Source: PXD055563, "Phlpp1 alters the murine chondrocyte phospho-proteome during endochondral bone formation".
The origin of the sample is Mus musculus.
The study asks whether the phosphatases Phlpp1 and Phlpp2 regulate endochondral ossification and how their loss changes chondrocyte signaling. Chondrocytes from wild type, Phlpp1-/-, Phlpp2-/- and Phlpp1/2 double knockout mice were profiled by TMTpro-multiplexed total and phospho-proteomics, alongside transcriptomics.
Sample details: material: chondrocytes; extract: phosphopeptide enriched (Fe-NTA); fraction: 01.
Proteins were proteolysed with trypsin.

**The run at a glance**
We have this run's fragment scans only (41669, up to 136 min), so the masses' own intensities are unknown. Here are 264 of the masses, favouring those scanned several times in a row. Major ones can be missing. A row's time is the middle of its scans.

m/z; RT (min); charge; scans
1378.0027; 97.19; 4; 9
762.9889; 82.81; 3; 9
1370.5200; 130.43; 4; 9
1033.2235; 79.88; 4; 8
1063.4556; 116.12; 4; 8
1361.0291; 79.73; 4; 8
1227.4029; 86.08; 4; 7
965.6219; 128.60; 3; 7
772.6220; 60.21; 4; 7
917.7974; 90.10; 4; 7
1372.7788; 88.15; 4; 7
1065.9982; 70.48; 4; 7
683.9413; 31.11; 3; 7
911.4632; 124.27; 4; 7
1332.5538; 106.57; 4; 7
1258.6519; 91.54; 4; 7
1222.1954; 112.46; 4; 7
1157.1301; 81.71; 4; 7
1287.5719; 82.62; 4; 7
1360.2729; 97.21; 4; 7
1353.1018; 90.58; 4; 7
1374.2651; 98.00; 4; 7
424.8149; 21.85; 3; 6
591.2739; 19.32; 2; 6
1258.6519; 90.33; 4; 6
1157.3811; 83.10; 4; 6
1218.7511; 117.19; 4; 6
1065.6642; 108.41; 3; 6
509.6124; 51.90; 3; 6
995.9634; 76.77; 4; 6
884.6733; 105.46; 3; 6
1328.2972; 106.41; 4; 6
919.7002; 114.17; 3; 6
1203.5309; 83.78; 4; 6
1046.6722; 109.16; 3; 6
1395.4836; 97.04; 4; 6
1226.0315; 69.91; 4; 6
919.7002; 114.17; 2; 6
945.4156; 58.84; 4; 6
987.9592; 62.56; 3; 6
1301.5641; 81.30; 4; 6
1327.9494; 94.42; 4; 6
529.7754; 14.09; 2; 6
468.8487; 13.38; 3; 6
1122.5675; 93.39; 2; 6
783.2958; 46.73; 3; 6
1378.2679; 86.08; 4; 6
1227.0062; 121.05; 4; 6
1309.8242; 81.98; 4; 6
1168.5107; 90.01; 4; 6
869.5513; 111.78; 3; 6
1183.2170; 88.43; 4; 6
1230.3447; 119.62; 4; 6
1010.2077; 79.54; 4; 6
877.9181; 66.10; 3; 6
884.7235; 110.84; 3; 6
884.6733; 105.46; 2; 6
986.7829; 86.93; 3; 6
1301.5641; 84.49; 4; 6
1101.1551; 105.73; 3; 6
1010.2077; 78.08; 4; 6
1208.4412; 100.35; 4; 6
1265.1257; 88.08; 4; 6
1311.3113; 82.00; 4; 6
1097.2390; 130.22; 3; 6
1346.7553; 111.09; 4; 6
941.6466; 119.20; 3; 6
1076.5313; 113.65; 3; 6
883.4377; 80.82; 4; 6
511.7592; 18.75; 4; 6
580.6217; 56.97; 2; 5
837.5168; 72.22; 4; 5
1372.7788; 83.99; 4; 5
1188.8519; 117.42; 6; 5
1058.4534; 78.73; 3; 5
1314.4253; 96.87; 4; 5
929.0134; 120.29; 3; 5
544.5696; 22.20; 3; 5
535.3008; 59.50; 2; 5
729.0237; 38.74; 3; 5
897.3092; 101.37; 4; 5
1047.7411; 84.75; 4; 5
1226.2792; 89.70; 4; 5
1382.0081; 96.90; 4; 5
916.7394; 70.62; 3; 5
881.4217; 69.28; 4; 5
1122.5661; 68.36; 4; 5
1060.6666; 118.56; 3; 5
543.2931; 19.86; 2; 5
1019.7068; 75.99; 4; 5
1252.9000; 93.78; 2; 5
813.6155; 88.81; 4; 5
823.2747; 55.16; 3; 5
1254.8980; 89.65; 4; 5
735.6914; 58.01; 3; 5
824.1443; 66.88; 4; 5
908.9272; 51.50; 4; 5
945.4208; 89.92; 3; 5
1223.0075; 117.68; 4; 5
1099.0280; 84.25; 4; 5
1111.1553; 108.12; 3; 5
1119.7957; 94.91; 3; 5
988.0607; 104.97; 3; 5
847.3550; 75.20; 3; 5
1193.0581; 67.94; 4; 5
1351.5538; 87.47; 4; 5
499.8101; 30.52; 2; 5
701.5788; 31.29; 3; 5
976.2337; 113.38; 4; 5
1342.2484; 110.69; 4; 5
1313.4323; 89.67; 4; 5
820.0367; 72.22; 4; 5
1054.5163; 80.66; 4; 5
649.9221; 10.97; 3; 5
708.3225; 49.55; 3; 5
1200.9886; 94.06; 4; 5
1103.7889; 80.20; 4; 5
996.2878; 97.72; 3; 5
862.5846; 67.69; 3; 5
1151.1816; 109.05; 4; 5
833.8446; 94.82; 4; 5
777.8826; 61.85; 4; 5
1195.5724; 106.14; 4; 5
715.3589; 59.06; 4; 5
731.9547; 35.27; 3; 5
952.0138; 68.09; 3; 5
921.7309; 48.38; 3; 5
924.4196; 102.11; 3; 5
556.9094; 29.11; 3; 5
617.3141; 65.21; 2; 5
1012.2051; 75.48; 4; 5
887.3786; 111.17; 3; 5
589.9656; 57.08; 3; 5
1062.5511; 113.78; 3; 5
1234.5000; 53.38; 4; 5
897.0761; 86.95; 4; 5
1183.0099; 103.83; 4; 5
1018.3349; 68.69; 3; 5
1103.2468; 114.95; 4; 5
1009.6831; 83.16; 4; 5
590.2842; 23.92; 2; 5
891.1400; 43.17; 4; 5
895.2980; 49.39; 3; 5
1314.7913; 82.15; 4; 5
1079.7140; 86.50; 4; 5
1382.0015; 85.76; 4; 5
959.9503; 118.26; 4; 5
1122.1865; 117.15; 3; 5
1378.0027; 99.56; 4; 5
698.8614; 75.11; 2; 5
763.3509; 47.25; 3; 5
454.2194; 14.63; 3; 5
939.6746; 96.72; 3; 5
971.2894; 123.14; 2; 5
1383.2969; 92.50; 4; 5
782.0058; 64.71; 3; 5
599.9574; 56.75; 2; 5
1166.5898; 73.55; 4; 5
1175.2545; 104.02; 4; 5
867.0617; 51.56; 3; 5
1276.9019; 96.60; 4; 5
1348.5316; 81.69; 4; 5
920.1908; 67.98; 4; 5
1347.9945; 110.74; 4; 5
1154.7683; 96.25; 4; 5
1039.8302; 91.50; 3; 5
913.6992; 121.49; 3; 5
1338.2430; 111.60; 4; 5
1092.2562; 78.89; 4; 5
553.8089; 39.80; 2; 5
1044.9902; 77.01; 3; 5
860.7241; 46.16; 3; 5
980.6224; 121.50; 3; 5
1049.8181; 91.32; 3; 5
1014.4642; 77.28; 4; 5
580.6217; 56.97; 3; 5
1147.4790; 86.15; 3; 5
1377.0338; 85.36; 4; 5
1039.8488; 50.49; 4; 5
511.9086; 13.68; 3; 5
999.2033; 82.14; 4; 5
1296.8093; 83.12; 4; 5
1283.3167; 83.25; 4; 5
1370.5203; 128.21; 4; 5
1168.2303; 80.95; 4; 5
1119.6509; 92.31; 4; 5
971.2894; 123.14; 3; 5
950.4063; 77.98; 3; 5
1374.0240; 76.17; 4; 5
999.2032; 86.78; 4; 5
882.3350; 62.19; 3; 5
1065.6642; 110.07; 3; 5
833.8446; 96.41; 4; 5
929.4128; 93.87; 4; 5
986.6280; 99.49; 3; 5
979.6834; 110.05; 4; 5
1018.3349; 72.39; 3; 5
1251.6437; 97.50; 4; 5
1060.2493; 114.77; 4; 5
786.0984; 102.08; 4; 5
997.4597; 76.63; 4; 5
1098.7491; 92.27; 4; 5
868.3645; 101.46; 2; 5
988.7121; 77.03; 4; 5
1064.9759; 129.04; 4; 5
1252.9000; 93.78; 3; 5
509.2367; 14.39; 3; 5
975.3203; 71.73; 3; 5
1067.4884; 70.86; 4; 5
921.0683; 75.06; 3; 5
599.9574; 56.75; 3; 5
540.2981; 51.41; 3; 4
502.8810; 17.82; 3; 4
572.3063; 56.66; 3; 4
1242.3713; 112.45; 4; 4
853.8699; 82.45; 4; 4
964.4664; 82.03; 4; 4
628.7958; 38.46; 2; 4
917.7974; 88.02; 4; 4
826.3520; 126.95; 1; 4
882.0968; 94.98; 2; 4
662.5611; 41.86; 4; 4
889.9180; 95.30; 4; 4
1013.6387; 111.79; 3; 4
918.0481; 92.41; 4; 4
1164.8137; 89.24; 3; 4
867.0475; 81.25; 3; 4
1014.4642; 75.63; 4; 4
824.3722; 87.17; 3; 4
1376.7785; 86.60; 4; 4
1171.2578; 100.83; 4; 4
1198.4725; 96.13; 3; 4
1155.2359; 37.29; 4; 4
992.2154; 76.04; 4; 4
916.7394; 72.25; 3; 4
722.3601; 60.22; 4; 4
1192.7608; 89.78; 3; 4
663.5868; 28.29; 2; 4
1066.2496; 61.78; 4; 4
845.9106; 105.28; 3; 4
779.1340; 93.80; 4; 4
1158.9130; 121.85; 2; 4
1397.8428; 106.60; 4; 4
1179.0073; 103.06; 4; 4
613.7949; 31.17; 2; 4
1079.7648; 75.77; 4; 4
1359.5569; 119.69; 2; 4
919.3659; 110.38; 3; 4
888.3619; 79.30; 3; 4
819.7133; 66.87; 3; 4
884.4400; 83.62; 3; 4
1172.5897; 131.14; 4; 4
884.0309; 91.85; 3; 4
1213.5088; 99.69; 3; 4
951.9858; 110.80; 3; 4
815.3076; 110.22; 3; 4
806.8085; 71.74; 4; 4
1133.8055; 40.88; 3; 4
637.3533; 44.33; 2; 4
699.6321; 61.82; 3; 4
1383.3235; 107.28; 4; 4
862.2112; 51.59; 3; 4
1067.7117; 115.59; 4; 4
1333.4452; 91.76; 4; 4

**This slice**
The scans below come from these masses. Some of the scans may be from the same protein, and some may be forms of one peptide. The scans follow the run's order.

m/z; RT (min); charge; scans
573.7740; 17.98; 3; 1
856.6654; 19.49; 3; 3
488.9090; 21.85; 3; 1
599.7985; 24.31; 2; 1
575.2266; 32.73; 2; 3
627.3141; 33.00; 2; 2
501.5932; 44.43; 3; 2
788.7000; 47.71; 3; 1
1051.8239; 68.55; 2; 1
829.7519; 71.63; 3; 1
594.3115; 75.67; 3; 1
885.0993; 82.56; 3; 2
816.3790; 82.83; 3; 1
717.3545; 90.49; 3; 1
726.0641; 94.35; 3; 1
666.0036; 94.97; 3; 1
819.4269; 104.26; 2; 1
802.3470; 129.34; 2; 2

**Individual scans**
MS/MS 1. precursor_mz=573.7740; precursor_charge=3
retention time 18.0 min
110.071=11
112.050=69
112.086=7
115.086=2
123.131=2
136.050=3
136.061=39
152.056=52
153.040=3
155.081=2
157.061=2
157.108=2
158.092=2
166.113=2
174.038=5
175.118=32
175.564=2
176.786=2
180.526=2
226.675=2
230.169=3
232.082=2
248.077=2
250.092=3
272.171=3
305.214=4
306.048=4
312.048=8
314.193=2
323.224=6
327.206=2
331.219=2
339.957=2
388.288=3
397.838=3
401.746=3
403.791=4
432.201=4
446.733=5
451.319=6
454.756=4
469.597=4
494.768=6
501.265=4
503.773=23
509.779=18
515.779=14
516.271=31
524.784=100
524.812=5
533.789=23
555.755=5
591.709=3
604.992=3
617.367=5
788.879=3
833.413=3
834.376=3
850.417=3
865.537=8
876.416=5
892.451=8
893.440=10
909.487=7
First choice: unknown

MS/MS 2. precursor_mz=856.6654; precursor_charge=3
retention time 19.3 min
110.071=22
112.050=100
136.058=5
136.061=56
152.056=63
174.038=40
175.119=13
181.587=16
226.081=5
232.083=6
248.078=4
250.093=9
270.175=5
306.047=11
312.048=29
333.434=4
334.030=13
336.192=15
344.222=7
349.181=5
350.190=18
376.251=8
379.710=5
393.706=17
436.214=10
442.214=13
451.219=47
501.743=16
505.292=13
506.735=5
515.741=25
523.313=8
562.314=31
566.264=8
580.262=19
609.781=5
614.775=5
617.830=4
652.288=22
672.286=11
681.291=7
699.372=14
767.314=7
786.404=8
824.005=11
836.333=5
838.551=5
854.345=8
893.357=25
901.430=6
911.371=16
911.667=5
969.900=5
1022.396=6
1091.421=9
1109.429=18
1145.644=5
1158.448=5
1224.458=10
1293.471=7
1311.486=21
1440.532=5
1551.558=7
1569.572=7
First choice: [TMTpro]-AEGHSDEESDS[Phospho]EGSDSESSSR, probability 0.70 / [TMTpro]-AEGHSDEESDSEGS[Phospho]DSESSSR, probability 0.25 / [TMTpro]-AEGHSDEES[Phospho]DSEGSDSESSSR, probability 0.05
Localization is not certain.
From: Serine/threonine-protein kinase 26 (Stk26, Q99JT2)
Fragment annotation, assuming the first: 175.119 y1 | 349.181 y3 | 436.214 y4 | 652.288 y6 | 767.314 y7 | 854.345 y8 | 911.371 y9 | 376.251 b1 | 505.292 b2 | 562.314 b3 | 699.372 b4 | 350.190 b4²⁺ | 786.404 b5 | 393.706 b5²⁺ | 901.430 b6 | 451.219 b6²⁺ | 515.741 b7²⁺ | 580.262 b8²⁺ | 681.291 b10²⁺ | 836.333 y8-H2O | 893.357 y9-H2O | 1022.396 y10-H2O | 1109.429 y11-H3PO4 | 1224.458 y12-H3PO4 | 1311.486 y13-H3PO4 | 1440.532 y14-H3PO4 | 1569.572 y15-H3PO4 | 442.214 b6-H2O²⁺ | 506.735 b7-H2O²⁺ | 614.775 b9-H2O²⁺ | 672.286 b10-H2O²⁺ | 824.005 p-H3PO4³⁺ | 110.071 H immonium

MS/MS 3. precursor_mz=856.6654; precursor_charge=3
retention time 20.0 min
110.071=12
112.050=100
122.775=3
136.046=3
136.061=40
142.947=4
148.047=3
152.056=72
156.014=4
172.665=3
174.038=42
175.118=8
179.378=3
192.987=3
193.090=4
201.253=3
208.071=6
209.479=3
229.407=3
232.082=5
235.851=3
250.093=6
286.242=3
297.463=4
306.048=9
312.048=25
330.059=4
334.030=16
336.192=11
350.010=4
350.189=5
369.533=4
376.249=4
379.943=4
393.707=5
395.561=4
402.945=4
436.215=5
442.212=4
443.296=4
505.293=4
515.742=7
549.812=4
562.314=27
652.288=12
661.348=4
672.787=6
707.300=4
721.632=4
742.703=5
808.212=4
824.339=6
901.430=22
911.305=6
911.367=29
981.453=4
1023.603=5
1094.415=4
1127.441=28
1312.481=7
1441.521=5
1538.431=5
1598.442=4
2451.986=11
First choice: [TMTpro]-AEGHSDEES[Phospho]DSEGSDSESSSR, probability 0.98
From: Serine/threonine-protein kinase 26 (Stk26, Q99JT2)
Fragment annotation: 175.118 y1 | 436.215 y4 | 652.288 y6 | 911.367 y9 | 1127.441 y11 | 376.249 b1 | 505.293 b2 | 562.314 b3 | 350.189 b4²⁺ | 393.707 b5²⁺ | 901.430 b6 | 515.742 b7²⁺ | 442.212 b6-H2O²⁺ | 110.071 H immonium

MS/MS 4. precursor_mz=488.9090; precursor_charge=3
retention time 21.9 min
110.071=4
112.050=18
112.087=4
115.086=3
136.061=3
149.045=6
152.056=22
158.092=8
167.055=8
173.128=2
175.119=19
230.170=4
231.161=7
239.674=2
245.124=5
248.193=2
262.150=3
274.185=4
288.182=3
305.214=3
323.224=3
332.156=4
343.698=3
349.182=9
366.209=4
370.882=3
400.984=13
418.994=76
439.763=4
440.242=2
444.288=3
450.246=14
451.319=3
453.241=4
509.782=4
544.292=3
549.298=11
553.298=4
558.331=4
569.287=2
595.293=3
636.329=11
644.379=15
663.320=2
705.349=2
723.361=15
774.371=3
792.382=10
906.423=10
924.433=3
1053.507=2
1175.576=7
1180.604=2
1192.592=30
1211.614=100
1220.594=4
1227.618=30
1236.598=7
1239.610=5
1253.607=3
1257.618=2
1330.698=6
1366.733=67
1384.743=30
First choice: [TMTpro]-RNS[Phospho]SSSLSSR, probability 0.95
From: Rho GTPase-activating protein 7 (Dlc1, Q9R0Z9)
Fragment annotation: 175.119 y1 | 262.150 y2 | 349.182 y3 | 549.298 y5 | 636.329 y6 | 723.361 y7 | 231.161 b1²⁺ | 288.182 b2²⁺ | 158.092 y1-NH3 | 245.124 y2-NH3 | 332.156 y3-NH3 | 705.349 y7-H2O | 792.382 y8-H3PO4 | 906.423 y9-H3PO4 | 558.331 b2-NH3 | 644.379 b3-H3PO4 | 366.209 b4-H3PO4²⁺ | 453.241 b6-H3PO4²⁺ | 509.782 b7-H3PO4²⁺ | 553.298 b8-H3PO4²⁺ | 112.087 R-NH3 immonium | 305.214 whole tag

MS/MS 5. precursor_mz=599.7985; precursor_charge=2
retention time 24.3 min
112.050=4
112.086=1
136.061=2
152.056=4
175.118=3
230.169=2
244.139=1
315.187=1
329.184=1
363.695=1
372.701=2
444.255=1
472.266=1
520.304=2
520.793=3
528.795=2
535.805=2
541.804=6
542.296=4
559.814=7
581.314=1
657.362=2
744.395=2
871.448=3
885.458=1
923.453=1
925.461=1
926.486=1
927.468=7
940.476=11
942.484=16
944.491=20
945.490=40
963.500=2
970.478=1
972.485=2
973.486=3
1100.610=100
First choice: [TMTpro]-GGTHSLS[Phospho]R, probability 0.90
From: Transmembrane protein 184B (Tmem184b, Q8BG09)
Fragment annotation: 175.118 y1 | 520.304 b3 | 657.362 b4 | 329.184 b4²⁺ | 744.395 b5 | 372.701 b5²⁺ | 244.139 y2-H3PO4 | 444.255 y4-H3PO4 | 581.314 y5-H3PO4 | 363.695 b5-H2O²⁺ | 112.086 R-NH3 immonium

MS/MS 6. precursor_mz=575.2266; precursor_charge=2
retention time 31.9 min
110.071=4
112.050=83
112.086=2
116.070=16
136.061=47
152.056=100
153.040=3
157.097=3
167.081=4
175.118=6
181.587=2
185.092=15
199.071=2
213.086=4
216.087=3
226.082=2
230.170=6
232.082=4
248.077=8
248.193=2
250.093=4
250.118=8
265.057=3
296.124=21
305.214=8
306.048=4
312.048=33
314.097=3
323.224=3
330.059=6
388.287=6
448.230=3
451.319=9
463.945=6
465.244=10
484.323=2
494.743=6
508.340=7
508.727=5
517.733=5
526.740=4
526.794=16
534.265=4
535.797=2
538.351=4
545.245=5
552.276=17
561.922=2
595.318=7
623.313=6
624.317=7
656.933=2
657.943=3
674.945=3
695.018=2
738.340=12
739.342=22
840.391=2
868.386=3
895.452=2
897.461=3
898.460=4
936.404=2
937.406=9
First choice: [TMTpro]-C[Carbamidomethyl]SADES[Phospho]P, probability 0.99
From: Serine/threonine-protein kinase 26 (Stk26, Q99JT2)
Fragment annotation: 116.070 y1 | 465.244 b1 | 552.276 b2 | 623.313 b3 | 738.340 b4 | 185.092 y2-H3PO4 | 265.057 y2-H2O | 534.265 b2-H2O | 936.404 b6-H3PO4 | 595.318 a3 | 305.214 whole tag

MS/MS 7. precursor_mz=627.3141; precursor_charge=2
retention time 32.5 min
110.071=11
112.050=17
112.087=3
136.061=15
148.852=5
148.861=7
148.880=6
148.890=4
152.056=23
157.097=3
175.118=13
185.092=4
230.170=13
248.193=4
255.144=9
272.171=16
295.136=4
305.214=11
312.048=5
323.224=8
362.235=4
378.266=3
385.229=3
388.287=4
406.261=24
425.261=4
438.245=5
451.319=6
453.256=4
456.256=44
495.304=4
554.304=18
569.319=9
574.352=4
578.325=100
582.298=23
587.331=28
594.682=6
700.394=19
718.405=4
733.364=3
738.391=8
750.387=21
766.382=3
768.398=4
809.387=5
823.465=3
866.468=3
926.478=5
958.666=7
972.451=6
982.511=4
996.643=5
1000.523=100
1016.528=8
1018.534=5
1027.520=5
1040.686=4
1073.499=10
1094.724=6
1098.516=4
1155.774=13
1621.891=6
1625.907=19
First choice: [TMTpro]-TPAGS[Phospho]PSPR, probability 0.85 / [TMTpro]-TPAGSPS[Phospho]PR, probability 0.10
Localization is not certain.
From: Ubiquitin carboxyl-terminal hydrolase 36 (Usp36, B1AQJ2)
Fragment annotation, assuming the first: 175.118 y1 | 272.171 y2 | 456.256 y4 | 406.261 b1 | 574.352 b3 | 255.144 y2-NH3 | 438.245 y4-H2O | 582.298 y6-H3PO4 | 750.387 y8-H3PO4 | 700.394 b5-H3PO4 | 378.266 a1 | 578.325 p-H3PO4²⁺ | 112.087 R-NH3 immonium | 305.214 whole tag

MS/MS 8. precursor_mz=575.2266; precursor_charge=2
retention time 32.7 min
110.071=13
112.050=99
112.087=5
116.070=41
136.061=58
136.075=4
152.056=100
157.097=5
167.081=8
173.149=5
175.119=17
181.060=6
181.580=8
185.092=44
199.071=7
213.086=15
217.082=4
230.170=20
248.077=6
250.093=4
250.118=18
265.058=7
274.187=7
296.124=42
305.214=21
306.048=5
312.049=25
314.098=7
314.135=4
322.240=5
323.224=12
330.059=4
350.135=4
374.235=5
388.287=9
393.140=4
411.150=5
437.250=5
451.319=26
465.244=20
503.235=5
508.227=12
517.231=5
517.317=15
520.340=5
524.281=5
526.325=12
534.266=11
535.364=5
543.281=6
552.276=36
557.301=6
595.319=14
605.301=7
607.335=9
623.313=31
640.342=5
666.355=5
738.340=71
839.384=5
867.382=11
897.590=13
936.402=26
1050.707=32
Same precursor as scan 6. The peaks in common include scan 6's b1, b2, b3, b4 and y1.
First choice: [TMTpro]-C[Carbamidomethyl]SADES[Phospho]P, probability 0.99
From: Serine/threonine-protein kinase 26 (Stk26, Q99JT2)
Fragment annotation: 116.070 y1 | 465.244 b1 | 552.276 b2 | 623.313 b3 | 738.340 b4 | 867.382 b5 | 185.092 y2-H3PO4 | 265.058 y2-H2O | 314.135 y3-H3PO4 | 534.266 b2-H2O | 605.301 b3-H2O | 936.402 b6-H3PO4 | 437.250 a1 | 524.281 a2 | 595.319 a3 | 839.384 a5 | 305.214 whole tag

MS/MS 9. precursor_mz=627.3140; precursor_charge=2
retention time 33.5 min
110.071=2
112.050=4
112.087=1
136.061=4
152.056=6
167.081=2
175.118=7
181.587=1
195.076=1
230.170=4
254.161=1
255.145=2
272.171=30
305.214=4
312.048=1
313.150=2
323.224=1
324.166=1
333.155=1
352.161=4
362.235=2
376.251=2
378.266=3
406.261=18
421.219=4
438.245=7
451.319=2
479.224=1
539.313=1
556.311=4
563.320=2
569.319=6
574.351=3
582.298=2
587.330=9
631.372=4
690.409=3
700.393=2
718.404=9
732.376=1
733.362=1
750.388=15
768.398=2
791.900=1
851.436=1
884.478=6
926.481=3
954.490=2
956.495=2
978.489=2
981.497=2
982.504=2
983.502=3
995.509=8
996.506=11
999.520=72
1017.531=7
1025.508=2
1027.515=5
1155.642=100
The same precursor as scan 7. A modification may sit on another residue here, which would move the fragments between the two sites. The peaks in common include that scan's b1, b3, y1 and y2.
First choice: [TMTpro]-TPAGSPS[Phospho]PR, probability 0.99
From: Ubiquitin carboxyl-terminal hydrolase 36 (Usp36, B1AQJ2)
Fragment annotation: 175.118 y1 | 272.171 y2 | 406.261 b1 | 574.351 b3 | 631.372 b4 | 718.404 b5 | 254.161 y2-H2O | 255.145 y2-NH3 | 438.245 y4-H3PO4 | 582.298 y6-H3PO4 | 750.388 y8-H3PO4 | 700.393 b5-H2O | 884.478 b7-H3PO4 | 378.266 a1 | 690.409 a5 | 313.150 PAGS internal | 112.087 R-NH3 immonium | 305.214 whole tag

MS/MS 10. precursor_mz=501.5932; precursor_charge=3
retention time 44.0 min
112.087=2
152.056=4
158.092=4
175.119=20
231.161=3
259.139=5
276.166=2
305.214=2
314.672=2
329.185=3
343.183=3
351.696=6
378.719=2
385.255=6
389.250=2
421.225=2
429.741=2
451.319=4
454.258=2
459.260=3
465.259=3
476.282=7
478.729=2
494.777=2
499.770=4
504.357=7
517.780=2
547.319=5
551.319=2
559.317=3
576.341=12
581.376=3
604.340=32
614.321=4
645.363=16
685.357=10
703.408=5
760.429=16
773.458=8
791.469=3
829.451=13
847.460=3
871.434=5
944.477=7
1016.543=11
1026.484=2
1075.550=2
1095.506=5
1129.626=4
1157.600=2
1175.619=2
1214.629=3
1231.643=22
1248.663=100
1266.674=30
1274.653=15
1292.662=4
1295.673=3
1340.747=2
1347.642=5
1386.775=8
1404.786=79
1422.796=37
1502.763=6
First choice: [TMTpro]-RDS[Phospho]GVGASLTR, probability 0.99
From: Rho GTPase-activating protein 7 (Dlc1, Q9R0Z9) (or a close relative)
Fragment annotation: 175.119 y1 | 276.166 y2 | 389.250 y3 | 476.282 y4 | 547.319 y5 | 604.340 y6 | 703.408 y7 | 760.429 y8 | 231.161 b1²⁺ | 576.341 b2 | 478.729 b6²⁺ | 158.092 y1-NH3 | 259.139 y2-NH3 | 459.260 y4-NH3 | 829.451 y9-H3PO4 | 944.477 y10-H3PO4 | 559.317 b2-NH3 | 645.363 b3-H3PO4 | 351.696 b4-H3PO4²⁺ | 429.741 b6-H3PO4²⁺ | 465.259 b7-H3PO4²⁺ | 1016.543 b8-H3PO4 | 1129.626 b9-H3PO4 | 1502.763 p | 112.087 R-NH3 immonium | 305.214 whole tag

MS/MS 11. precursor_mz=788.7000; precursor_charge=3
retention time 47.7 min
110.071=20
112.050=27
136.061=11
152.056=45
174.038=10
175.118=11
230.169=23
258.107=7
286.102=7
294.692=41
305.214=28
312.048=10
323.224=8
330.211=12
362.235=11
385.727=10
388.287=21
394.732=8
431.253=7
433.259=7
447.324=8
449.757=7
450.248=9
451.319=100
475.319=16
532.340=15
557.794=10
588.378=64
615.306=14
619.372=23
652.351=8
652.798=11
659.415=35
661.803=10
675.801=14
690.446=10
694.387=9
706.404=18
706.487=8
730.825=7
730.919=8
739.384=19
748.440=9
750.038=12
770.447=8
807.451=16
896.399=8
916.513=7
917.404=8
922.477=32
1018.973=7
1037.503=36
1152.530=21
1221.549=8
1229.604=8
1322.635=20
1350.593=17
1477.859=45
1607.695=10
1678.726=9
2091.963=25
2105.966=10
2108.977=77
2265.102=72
First choice: [TMTpro]-GLGSSTDDDS[Phospho]EQEAHK[TMTpro], probability 0.99
From: Rho GTPase-activating protein 23 (Arhgap23, Q69ZH9)
Fragment annotation: 451.319 y1 | 588.378 y2 | 294.692 y2²⁺ | 659.415 y3 | 330.211 y3²⁺ | 394.732 y4²⁺ | 916.513 y5 | 362.235 b1 | 475.319 b2 | 532.340 b3 | 619.372 b4 | 706.404 b5 | 807.451 b6 | 922.477 b7 | 1037.503 b8 | 1152.530 b9 | 770.447 y4-H2O | 385.727 y4-H2O²⁺ | 449.757 y5-H2O²⁺ | 450.248 y5-NH3²⁺ | 557.794 y7-H3PO4²⁺ | 1229.604 y8-H3PO4 | 615.306 y8-H3PO4²⁺ | 896.399 y14-H3PO4²⁺ | 1221.549 b10-H3PO4 | 1350.593 b11-H3PO4 | 1607.695 b13-H3PO4 | 1678.726 b14-H3PO4 | 447.324 a2 | 258.107 EQ internal | 110.071 H immonium | 305.214 whole tag

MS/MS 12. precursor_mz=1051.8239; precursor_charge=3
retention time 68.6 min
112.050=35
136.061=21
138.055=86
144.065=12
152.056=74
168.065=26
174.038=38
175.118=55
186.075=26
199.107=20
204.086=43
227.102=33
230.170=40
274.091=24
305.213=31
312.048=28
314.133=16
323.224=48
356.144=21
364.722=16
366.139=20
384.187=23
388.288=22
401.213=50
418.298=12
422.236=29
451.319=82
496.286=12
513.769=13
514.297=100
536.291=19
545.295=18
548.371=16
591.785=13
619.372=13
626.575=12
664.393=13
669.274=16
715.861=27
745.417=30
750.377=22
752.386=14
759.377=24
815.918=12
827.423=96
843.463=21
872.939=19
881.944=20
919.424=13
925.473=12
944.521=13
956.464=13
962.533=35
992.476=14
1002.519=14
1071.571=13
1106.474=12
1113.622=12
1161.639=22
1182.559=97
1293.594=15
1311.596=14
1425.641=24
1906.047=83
First choice: [TMTpro]-RTPS[Phospho]DLDSTGNSLNEPEEPTDIPER, probability 0.60 / [TMTpro]-RT[Phospho]PSDLDSTGNSLNEPEEPTDIPER, probability 0.35
Localization is not certain.
From: Rho GTPase-activating protein 7 (Dlc1, Q9R0Z9)
Fragment annotation, assuming the first: 175.118 y1 | 401.213 y3 | 514.297 y4 | 827.423 y7 | 956.464 y8 | 1182.559 y10 | 591.785 y10²⁺ | 1311.596 y11 | 1425.641 y12 | 384.187 y3-NH3 | 496.286 y4-H2O | 1293.594 y11-H2O | 364.722 b4-H3PO4²⁺ | 843.463 b5-H3PO4 | 422.236 b5-H3PO4²⁺ | 1071.571 b7-H3PO4 | 536.291 b7-H3PO4²⁺ | 715.861 b11-H3PO4²⁺ | 759.377 b12-H3PO4²⁺ | 815.918 b13-H3PO4²⁺ | 872.939 b14-H3PO4²⁺ | 314.133 PTD internal | 356.144 EPE internal | 669.274 PEEPTD internal | 305.213 whole tag

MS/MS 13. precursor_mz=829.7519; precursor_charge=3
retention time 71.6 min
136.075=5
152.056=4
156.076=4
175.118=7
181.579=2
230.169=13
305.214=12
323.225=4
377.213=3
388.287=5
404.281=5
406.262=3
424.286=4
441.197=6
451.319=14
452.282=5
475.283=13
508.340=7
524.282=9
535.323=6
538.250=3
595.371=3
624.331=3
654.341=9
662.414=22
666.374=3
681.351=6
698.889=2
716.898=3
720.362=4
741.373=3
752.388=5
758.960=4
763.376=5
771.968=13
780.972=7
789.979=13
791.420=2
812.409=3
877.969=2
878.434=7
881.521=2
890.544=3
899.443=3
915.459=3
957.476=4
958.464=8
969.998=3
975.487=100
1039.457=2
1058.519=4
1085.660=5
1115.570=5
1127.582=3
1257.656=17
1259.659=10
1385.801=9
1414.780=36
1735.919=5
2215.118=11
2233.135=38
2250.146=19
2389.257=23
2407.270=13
First choice: [TMTpro]-FSDSASK[TMTpro]T[Phospho]PPQEFTTR, probability 0.99
From: DNA endonuclease RBBP8 (Rbbp8, Q80YR6)
Fragment annotation: 175.118 y1 | 377.213 y3 | 524.282 y4 | 878.434 y7 | 975.487 y8 | 452.282 b1 | 654.341 b3 | 741.373 b4 | 812.409 b5 | 899.443 b6 | 666.374 b7²⁺ | 763.376 y6-H2O | 957.476 y8-H2O | 958.464 y8-NH3 | 1058.519 y9-H3PO4 | 1735.919 y13-H3PO4 | 1414.780 b8-H3PO4 | 424.286 a1 | 305.214 whole tag

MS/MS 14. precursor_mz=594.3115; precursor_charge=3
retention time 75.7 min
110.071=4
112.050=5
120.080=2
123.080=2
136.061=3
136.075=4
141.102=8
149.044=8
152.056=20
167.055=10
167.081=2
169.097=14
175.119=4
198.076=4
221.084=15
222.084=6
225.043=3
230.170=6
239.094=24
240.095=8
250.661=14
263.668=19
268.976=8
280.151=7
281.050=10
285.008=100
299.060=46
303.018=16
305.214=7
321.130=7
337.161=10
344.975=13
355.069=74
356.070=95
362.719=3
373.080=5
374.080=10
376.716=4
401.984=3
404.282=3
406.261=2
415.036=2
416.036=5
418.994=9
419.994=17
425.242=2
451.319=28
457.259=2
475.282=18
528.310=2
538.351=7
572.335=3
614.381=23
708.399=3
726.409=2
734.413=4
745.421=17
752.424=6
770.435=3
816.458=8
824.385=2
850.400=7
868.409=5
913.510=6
First choice: [TMTpro]-TS[Phospho]PPTPAMYK[TMTpro], probability 0.98
From: Palmitoyltransferase ZDHHC8 (Zdhhc8, Q5Y5T5)
Fragment annotation: 451.319 y1 | 614.381 y2 | 745.421 y3 | 816.458 y4 | 913.510 y5 | 457.259 y5²⁺ | 406.261 b1 | 868.409 b5 | 475.282 b2-H3PO4 | 572.335 b3-H3PO4 | 770.435 b5-H3PO4 | 850.400 b5-H2O | 136.075 Y immonium | 305.214 whole tag

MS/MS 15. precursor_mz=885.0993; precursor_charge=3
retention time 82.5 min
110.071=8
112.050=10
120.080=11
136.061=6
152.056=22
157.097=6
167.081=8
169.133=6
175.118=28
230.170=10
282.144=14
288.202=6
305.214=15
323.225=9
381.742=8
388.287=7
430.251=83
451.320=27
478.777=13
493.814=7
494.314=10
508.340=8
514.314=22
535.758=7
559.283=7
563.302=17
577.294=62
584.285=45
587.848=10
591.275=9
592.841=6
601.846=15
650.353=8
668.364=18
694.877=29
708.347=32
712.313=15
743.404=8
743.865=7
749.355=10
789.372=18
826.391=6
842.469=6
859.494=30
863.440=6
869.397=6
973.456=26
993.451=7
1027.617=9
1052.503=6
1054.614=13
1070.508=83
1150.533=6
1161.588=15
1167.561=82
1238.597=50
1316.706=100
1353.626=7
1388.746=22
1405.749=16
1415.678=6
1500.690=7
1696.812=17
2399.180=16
First choice: [TMTpro]-RLSES[Phospho]PVFDAPPSPPDSLSDR, probability 0.95
From: mRNA decay activator protein ZFP36L2 (Zfp36l2, P23949)
Fragment annotation: 175.118 y1 | 577.294 y5 | 789.372 y7 | 973.456 y9 | 1070.508 y10 | 535.758 y10²⁺ | 1167.561 y11 | 584.285 y11²⁺ | 1238.597 y12 | 1353.626 y13 | 1500.690 y14 | 1696.812 y16 | 1415.678 b9 | 708.347 b9²⁺ | 743.865 b10²⁺ | 559.283 y5-H2O | 869.397 y8-NH3 | 1052.503 y10-H2O | 1150.533 y11-NH3 | 859.494 b5-H3PO4 | 430.251 b5-H3PO4²⁺ | 478.777 b6-H3PO4²⁺ | 601.846 b8-H3PO4²⁺ | 1388.746 b10-H3PO4 | 694.877 b10-H3PO4²⁺ | 743.404 b11-H3PO4²⁺ | 282.144 PPS internal | 591.275 PPSPPD internal | 120.080 F immonium | 305.214 whole tag

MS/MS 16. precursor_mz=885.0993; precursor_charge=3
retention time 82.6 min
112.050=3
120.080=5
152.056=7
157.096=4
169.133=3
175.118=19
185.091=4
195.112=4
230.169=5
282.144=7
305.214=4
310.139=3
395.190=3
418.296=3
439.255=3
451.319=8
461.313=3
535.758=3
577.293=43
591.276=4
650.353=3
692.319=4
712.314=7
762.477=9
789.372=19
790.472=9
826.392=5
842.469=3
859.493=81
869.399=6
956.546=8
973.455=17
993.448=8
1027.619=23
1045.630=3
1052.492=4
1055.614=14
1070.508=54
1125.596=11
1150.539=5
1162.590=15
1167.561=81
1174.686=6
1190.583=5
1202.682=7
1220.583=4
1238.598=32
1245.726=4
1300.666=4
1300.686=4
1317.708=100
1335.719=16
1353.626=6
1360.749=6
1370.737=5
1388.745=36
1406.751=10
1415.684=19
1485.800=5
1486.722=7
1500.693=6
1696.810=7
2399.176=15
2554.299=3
The same precursor as scan 15 and at about the same time. The peaks in common include scan 15's y9, y10, y10²⁺, y11, y12, y13, y14 and y16.
First choice: [TMTpro]-RLSES[Phospho]PVFDAPPSPPDSLSDR, probability 0.99
From: mRNA decay activator protein ZFP36L2 (Zfp36l2, P23949)
Fragment annotation: 175.118 y1 | 577.293 y5 | 692.319 y6 | 789.372 y7 | 395.190 y7²⁺ | 973.455 y9 | 1070.508 y10 | 535.758 y10²⁺ | 1167.561 y11 | 1238.598 y12 | 1353.626 y13 | 1500.693 y14 | 1696.810 y16 | 461.313 b1 | 790.472 b4 | 1300.666 b8 | 1415.684 b9 | 1486.722 b10 | 869.399 y8-NH3 | 1052.492 y10-H2O | 1150.539 y11-NH3 | 1220.583 y12-H2O | 859.493 b5-H3PO4 | 956.546 b6-H3PO4 | 1055.614 b7-H3PO4 | 1202.682 b8-H3PO4 | 1317.708 b9-H3PO4 | 1388.745 b10-H3PO4 | 1485.800 b11-H3PO4 | 762.477 a4 | 157.096 PS-CO internal | 185.091 PS internal | 195.112 PP internal | 282.144 PPS internal | 310.139 PPD internal | 591.276 PPSPPD internal | 120.080 F immonium | 305.214 whole tag

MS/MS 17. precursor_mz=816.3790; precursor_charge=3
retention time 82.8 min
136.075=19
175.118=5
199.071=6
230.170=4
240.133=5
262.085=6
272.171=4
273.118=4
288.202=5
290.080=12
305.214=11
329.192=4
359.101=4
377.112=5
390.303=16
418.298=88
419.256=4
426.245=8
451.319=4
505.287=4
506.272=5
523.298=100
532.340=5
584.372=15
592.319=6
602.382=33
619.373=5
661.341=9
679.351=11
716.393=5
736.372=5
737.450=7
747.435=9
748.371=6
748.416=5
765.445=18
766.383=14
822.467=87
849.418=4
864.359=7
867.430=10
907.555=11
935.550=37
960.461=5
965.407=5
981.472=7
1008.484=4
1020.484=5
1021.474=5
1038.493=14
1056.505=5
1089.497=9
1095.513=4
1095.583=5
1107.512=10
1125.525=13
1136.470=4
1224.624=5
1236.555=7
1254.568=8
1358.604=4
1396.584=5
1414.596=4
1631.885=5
First choice: [TMTpro]-LPSYGLC[Carbamidomethyl]ESGNTSSS[Phospho]PPGPR, probability 0.95
From: Calcium-binding and coiled-coil domain-containing protein 1 (Calcoco1, Q8CGU1)
Fragment annotation: 175.118 y1 | 272.171 y2 | 329.192 y3 | 426.245 y4 | 523.298 y5 | 864.359 y8 | 965.407 y9 | 1136.470 y11 | 418.298 b1 | 602.382 b3 | 765.445 b4 | 822.467 b5 | 935.550 b6 | 1095.583 b7 | 1224.624 b8 | 506.272 y5-NH3 | 592.319 y6-H3PO4 | 679.351 y7-H3PO4 | 766.383 y8-H3PO4 | 867.430 y9-H3PO4 | 981.472 y10-H3PO4 | 1038.493 y11-H3PO4 | 1125.525 y12-H3PO4 | 1254.568 y13-H3PO4 | 1414.596 y14-H3PO4 | 584.372 b3-H2O | 747.435 b4-H2O | 390.303 a1 | 737.450 a4 | 907.555 a6 | 262.085 C[Carbamidomethyl]E-CO internal | 273.118 GNT internal | 290.080 C[Carbamidomethyl]E internal | 359.101 C[Carbamidomethyl]ES-H2O internal | 377.112 C[Carbamidomethyl]ES internal | 136.075 Y immonium | 305.214 whole tag

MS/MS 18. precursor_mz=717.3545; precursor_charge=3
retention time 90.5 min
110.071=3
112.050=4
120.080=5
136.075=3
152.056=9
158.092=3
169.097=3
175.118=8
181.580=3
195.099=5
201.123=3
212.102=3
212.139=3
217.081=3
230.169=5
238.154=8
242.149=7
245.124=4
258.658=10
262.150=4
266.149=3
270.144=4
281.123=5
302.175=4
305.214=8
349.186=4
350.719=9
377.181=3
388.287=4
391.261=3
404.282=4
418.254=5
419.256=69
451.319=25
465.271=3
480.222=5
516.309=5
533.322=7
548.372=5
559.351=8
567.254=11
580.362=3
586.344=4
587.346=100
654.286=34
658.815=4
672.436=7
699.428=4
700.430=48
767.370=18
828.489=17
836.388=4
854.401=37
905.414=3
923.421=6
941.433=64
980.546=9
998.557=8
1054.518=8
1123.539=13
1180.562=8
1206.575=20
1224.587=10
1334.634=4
First choice: [TMTpro]-NPALQTS[Phospho]LSSLSSSMSR, probability 0.98
From: Palmitoyltransferase ZDHHC8 (Zdhhc8, Q5Y5T5)
Fragment annotation: 175.118 y1 | 262.150 y2 | 480.222 y4 | 567.254 y5 | 654.286 y6 | 767.370 y7 | 854.401 y8 | 941.433 y9 | 1054.518 y10 | 419.256 b1 | 516.309 b2 | 587.346 b3 | 700.430 b4 | 828.489 b5 | 158.092 y1-NH3 | 245.124 y2-NH3 | 836.388 y8-H2O | 923.421 y9-H2O | 1123.539 y11-H3PO4 | 1224.587 y12-H3PO4 | 998.557 b7-H3PO4 | 391.261 a1 | 559.351 a3 | 672.436 a4 | 169.097 PA internal | 201.123 LS internal | 242.149 LQ internal | 305.214 whole tag

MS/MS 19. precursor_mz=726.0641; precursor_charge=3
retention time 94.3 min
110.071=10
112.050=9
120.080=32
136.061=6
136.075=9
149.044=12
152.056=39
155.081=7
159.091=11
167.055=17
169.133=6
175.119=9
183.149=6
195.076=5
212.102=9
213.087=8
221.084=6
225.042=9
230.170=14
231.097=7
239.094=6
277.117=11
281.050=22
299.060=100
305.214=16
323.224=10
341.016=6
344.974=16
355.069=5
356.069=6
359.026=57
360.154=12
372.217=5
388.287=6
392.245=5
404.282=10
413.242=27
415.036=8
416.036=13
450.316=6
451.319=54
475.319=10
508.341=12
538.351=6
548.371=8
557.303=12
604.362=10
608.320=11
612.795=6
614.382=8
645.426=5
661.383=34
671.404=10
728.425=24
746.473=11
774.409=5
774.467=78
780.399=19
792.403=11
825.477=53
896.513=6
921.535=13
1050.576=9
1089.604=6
First choice: [TMTpro]-VAEGIFETEAPGGYK[TMTpro], probability 0.99
From: Glyoxalase domain-containing protein 4 (Glod4, Q9CPV4)
Fragment annotation: 451.319 y1 | 614.382 y2 | 671.404 y3 | 728.425 y4 | 825.477 y5 | 413.242 y5²⁺ | 896.513 y6 | 404.282 b1 | 475.319 b2 | 604.362 b3 | 661.383 b4 | 774.467 b5 | 921.535 b6 | 1050.576 b7 | 746.473 a5 | 212.102 PGG internal | 120.080 F immonium | 136.075 Y immonium | 305.214 whole tag

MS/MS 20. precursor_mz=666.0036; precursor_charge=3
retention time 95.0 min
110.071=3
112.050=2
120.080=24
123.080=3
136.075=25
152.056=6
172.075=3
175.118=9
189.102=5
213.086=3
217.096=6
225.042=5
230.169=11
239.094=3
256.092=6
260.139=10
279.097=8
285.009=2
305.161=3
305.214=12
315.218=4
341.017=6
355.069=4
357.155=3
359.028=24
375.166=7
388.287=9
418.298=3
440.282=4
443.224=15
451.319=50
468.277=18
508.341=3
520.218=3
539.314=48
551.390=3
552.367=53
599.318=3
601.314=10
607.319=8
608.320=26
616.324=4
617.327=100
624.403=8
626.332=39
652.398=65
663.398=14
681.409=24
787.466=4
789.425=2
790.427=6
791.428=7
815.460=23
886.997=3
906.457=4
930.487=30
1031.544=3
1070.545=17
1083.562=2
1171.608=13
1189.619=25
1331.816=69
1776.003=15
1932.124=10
First choice: [TMTpro]-YALYDAS[Phospho]FETK[TMTpro], probability 0.99
From: Destrin (Dstn, Q9R0P5)
Fragment annotation: 451.319 y1 | 552.367 y2 | 681.409 y3 | 468.277 b1 | 539.314 b2 | 652.398 b3 | 815.460 b4 | 930.487 b5 | 663.398 y3-H2O | 1083.562 y7-H3PO4 | 1070.545 b7-H3PO4 | 440.282 a1 | 624.403 a3 | 787.466 a4 | 279.097 YD internal | 120.080 F immonium | 136.075 Y immonium | 305.214 whole tag

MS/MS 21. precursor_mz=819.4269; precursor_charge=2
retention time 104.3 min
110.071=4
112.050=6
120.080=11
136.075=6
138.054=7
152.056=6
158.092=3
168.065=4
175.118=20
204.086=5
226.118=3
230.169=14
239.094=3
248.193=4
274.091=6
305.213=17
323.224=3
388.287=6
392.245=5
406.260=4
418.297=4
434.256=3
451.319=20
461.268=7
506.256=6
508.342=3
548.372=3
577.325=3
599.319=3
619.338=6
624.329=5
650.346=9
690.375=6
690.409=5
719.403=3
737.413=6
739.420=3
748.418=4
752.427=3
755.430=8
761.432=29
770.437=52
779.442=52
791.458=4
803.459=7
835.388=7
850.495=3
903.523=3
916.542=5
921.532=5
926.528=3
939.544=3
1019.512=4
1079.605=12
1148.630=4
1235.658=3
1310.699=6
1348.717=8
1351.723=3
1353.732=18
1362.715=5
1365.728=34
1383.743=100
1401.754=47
First choice: [TMTpro]-SS[Phospho]YLLAITTER, probability 0.98
From: Rho GTPase-activating protein 23 (Arhgap23, Q69ZH9)
Fragment annotation: 175.118 y1 | 506.256 y4 | 619.338 y5 | 690.375 y6 | 803.459 y7 | 916.542 y8 | 1079.605 y9 | 392.245 b1 | 835.388 b4 | 1019.512 b6 | 158.092 y1-NH3 | 1148.630 y10-H3PO4 | 461.268 b2-H3PO4 | 624.329 b3-H3PO4 | 737.413 b4-H3PO4 | 850.495 b5-H3PO4 | 921.532 b6-H3PO4 | 770.437 p-H3PO4²⁺ | 136.075 Y immonium | 305.213 whole tag

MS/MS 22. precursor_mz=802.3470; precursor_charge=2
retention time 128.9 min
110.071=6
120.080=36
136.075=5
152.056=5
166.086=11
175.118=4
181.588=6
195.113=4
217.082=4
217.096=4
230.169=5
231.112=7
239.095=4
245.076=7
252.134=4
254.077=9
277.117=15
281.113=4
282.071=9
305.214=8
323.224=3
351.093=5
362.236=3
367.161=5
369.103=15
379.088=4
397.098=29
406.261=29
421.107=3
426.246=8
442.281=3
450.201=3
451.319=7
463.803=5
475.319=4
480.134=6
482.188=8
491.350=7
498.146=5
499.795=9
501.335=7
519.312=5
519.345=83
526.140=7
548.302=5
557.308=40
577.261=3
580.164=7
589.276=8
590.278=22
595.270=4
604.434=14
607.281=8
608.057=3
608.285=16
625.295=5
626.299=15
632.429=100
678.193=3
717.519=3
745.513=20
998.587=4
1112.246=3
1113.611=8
First choice: [TMTpro]-TLLLS[Phospho]S[Phospho]DDEF, probability 0.98
From: Transmembrane protein 184B (Tmem184b, Q8BG09)
Fragment annotation: 166.086 y1 | 406.261 b1 | 519.345 b2 | 632.429 b3 | 745.513 b4 | 277.117 y2-H2O | 501.335 b2-H2O | 491.350 a2 | 604.434 a3 | 717.519 a4 | 217.082 DE-CO internal | 245.076 DE internal | 120.080 F immonium | 305.214 whole tag

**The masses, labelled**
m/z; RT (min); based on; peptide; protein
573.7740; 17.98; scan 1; unlabelled; -
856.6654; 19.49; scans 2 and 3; [TMTpro]-AEGHSDEES[Phospho]DSEGSDSESSSR; Stk26
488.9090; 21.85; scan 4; [TMTpro]-RNS[Phospho]SSSLSSR; Dlc1
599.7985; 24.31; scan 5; [TMTpro]-GGTHSLS[Phospho]R; Tmem184b
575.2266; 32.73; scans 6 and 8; [TMTpro]-C[Carbamidomethyl]SADES[Phospho]P; Stk26
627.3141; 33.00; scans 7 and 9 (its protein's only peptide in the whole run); [TMTpro]-TPAGSPS[Phospho]PR; Usp36 (rests on one peptide)
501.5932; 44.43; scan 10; [TMTpro]-RDS[Phospho]GVGASLTR; Dlc1 (or a close relative)
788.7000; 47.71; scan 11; [TMTpro]-GLGSSTDDDS[Phospho]EQEAHK[TMTpro]; Arhgap23
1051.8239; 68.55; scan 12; [TMTpro]-RTPS[Phospho]DLDSTGNSLNEPEEPTDIPER (site uncertain); Dlc1
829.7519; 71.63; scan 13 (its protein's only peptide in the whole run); [TMTpro]-FSDSASK[TMTpro]T[Phospho]PPQEFTTR; Rbbp8 (rests on one peptide)
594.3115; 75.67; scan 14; [TMTpro]-TS[Phospho]PPTPAMYK[TMTpro]; Zdhhc8
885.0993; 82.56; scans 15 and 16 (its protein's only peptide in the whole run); [TMTpro]-RLSES[Phospho]PVFDAPPSPPDSLSDR; Zfp36l2 (rests on one peptide)
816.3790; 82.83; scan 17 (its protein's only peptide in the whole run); [TMTpro]-LPSYGLC[Carbamidomethyl]ESGNTSSS[Phospho]PPGPR; Calcoco1 (rests on one peptide)
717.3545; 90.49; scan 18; [TMTpro]-NPALQTS[Phospho]LSSLSSSMSR; Zdhhc8
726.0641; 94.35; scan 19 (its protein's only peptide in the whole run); [TMTpro]-VAEGIFETEAPGGYK[TMTpro]; Glod4 (rests on one peptide)
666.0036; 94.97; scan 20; [TMTpro]-YALYDAS[Phospho]FETK[TMTpro]; Dstn
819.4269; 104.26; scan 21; [TMTpro]-SS[Phospho]YLLAITTER; Arhgap23
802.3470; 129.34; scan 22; [TMTpro]-TLLLS[Phospho]S[Phospho]DDEF; Tmem184b

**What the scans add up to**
- Scans 2, 3, 6 and 8: 2 peptides of Serine/threonine-protein kinase 26 (Stk26, Q99JT2). These scans cover residues 296-316 and 410-416 of its 416 residues.
- Scans 4, 10 and 12: 3 peptides of Rho GTPase-activating protein 7 (Dlc1, Q9R0Z9). These scans cover residues 430-439 and 523-558 of its 1092 residues. 1 of the peptides could also come from a close relative.
- Scans 5 and 22: 2 peptides of Transmembrane protein 184B (Tmem184b, Q8BG09). These scans cover residues 378-385 and 398-407 of its 407 residues.
- Scans 11 and 21: 2 peptides of Rho GTPase-activating protein 23 (Arhgap23, Q69ZH9). These scans cover residues 606-616 and 1180-1195 of its 1483 residues.
- Scans 14 and 18: 2 peptides of Palmitoyltransferase ZDHHC8 (Zdhhc8, Q5Y5T5). These scans cover residues 345-354 and 618-634 of its 762 residues.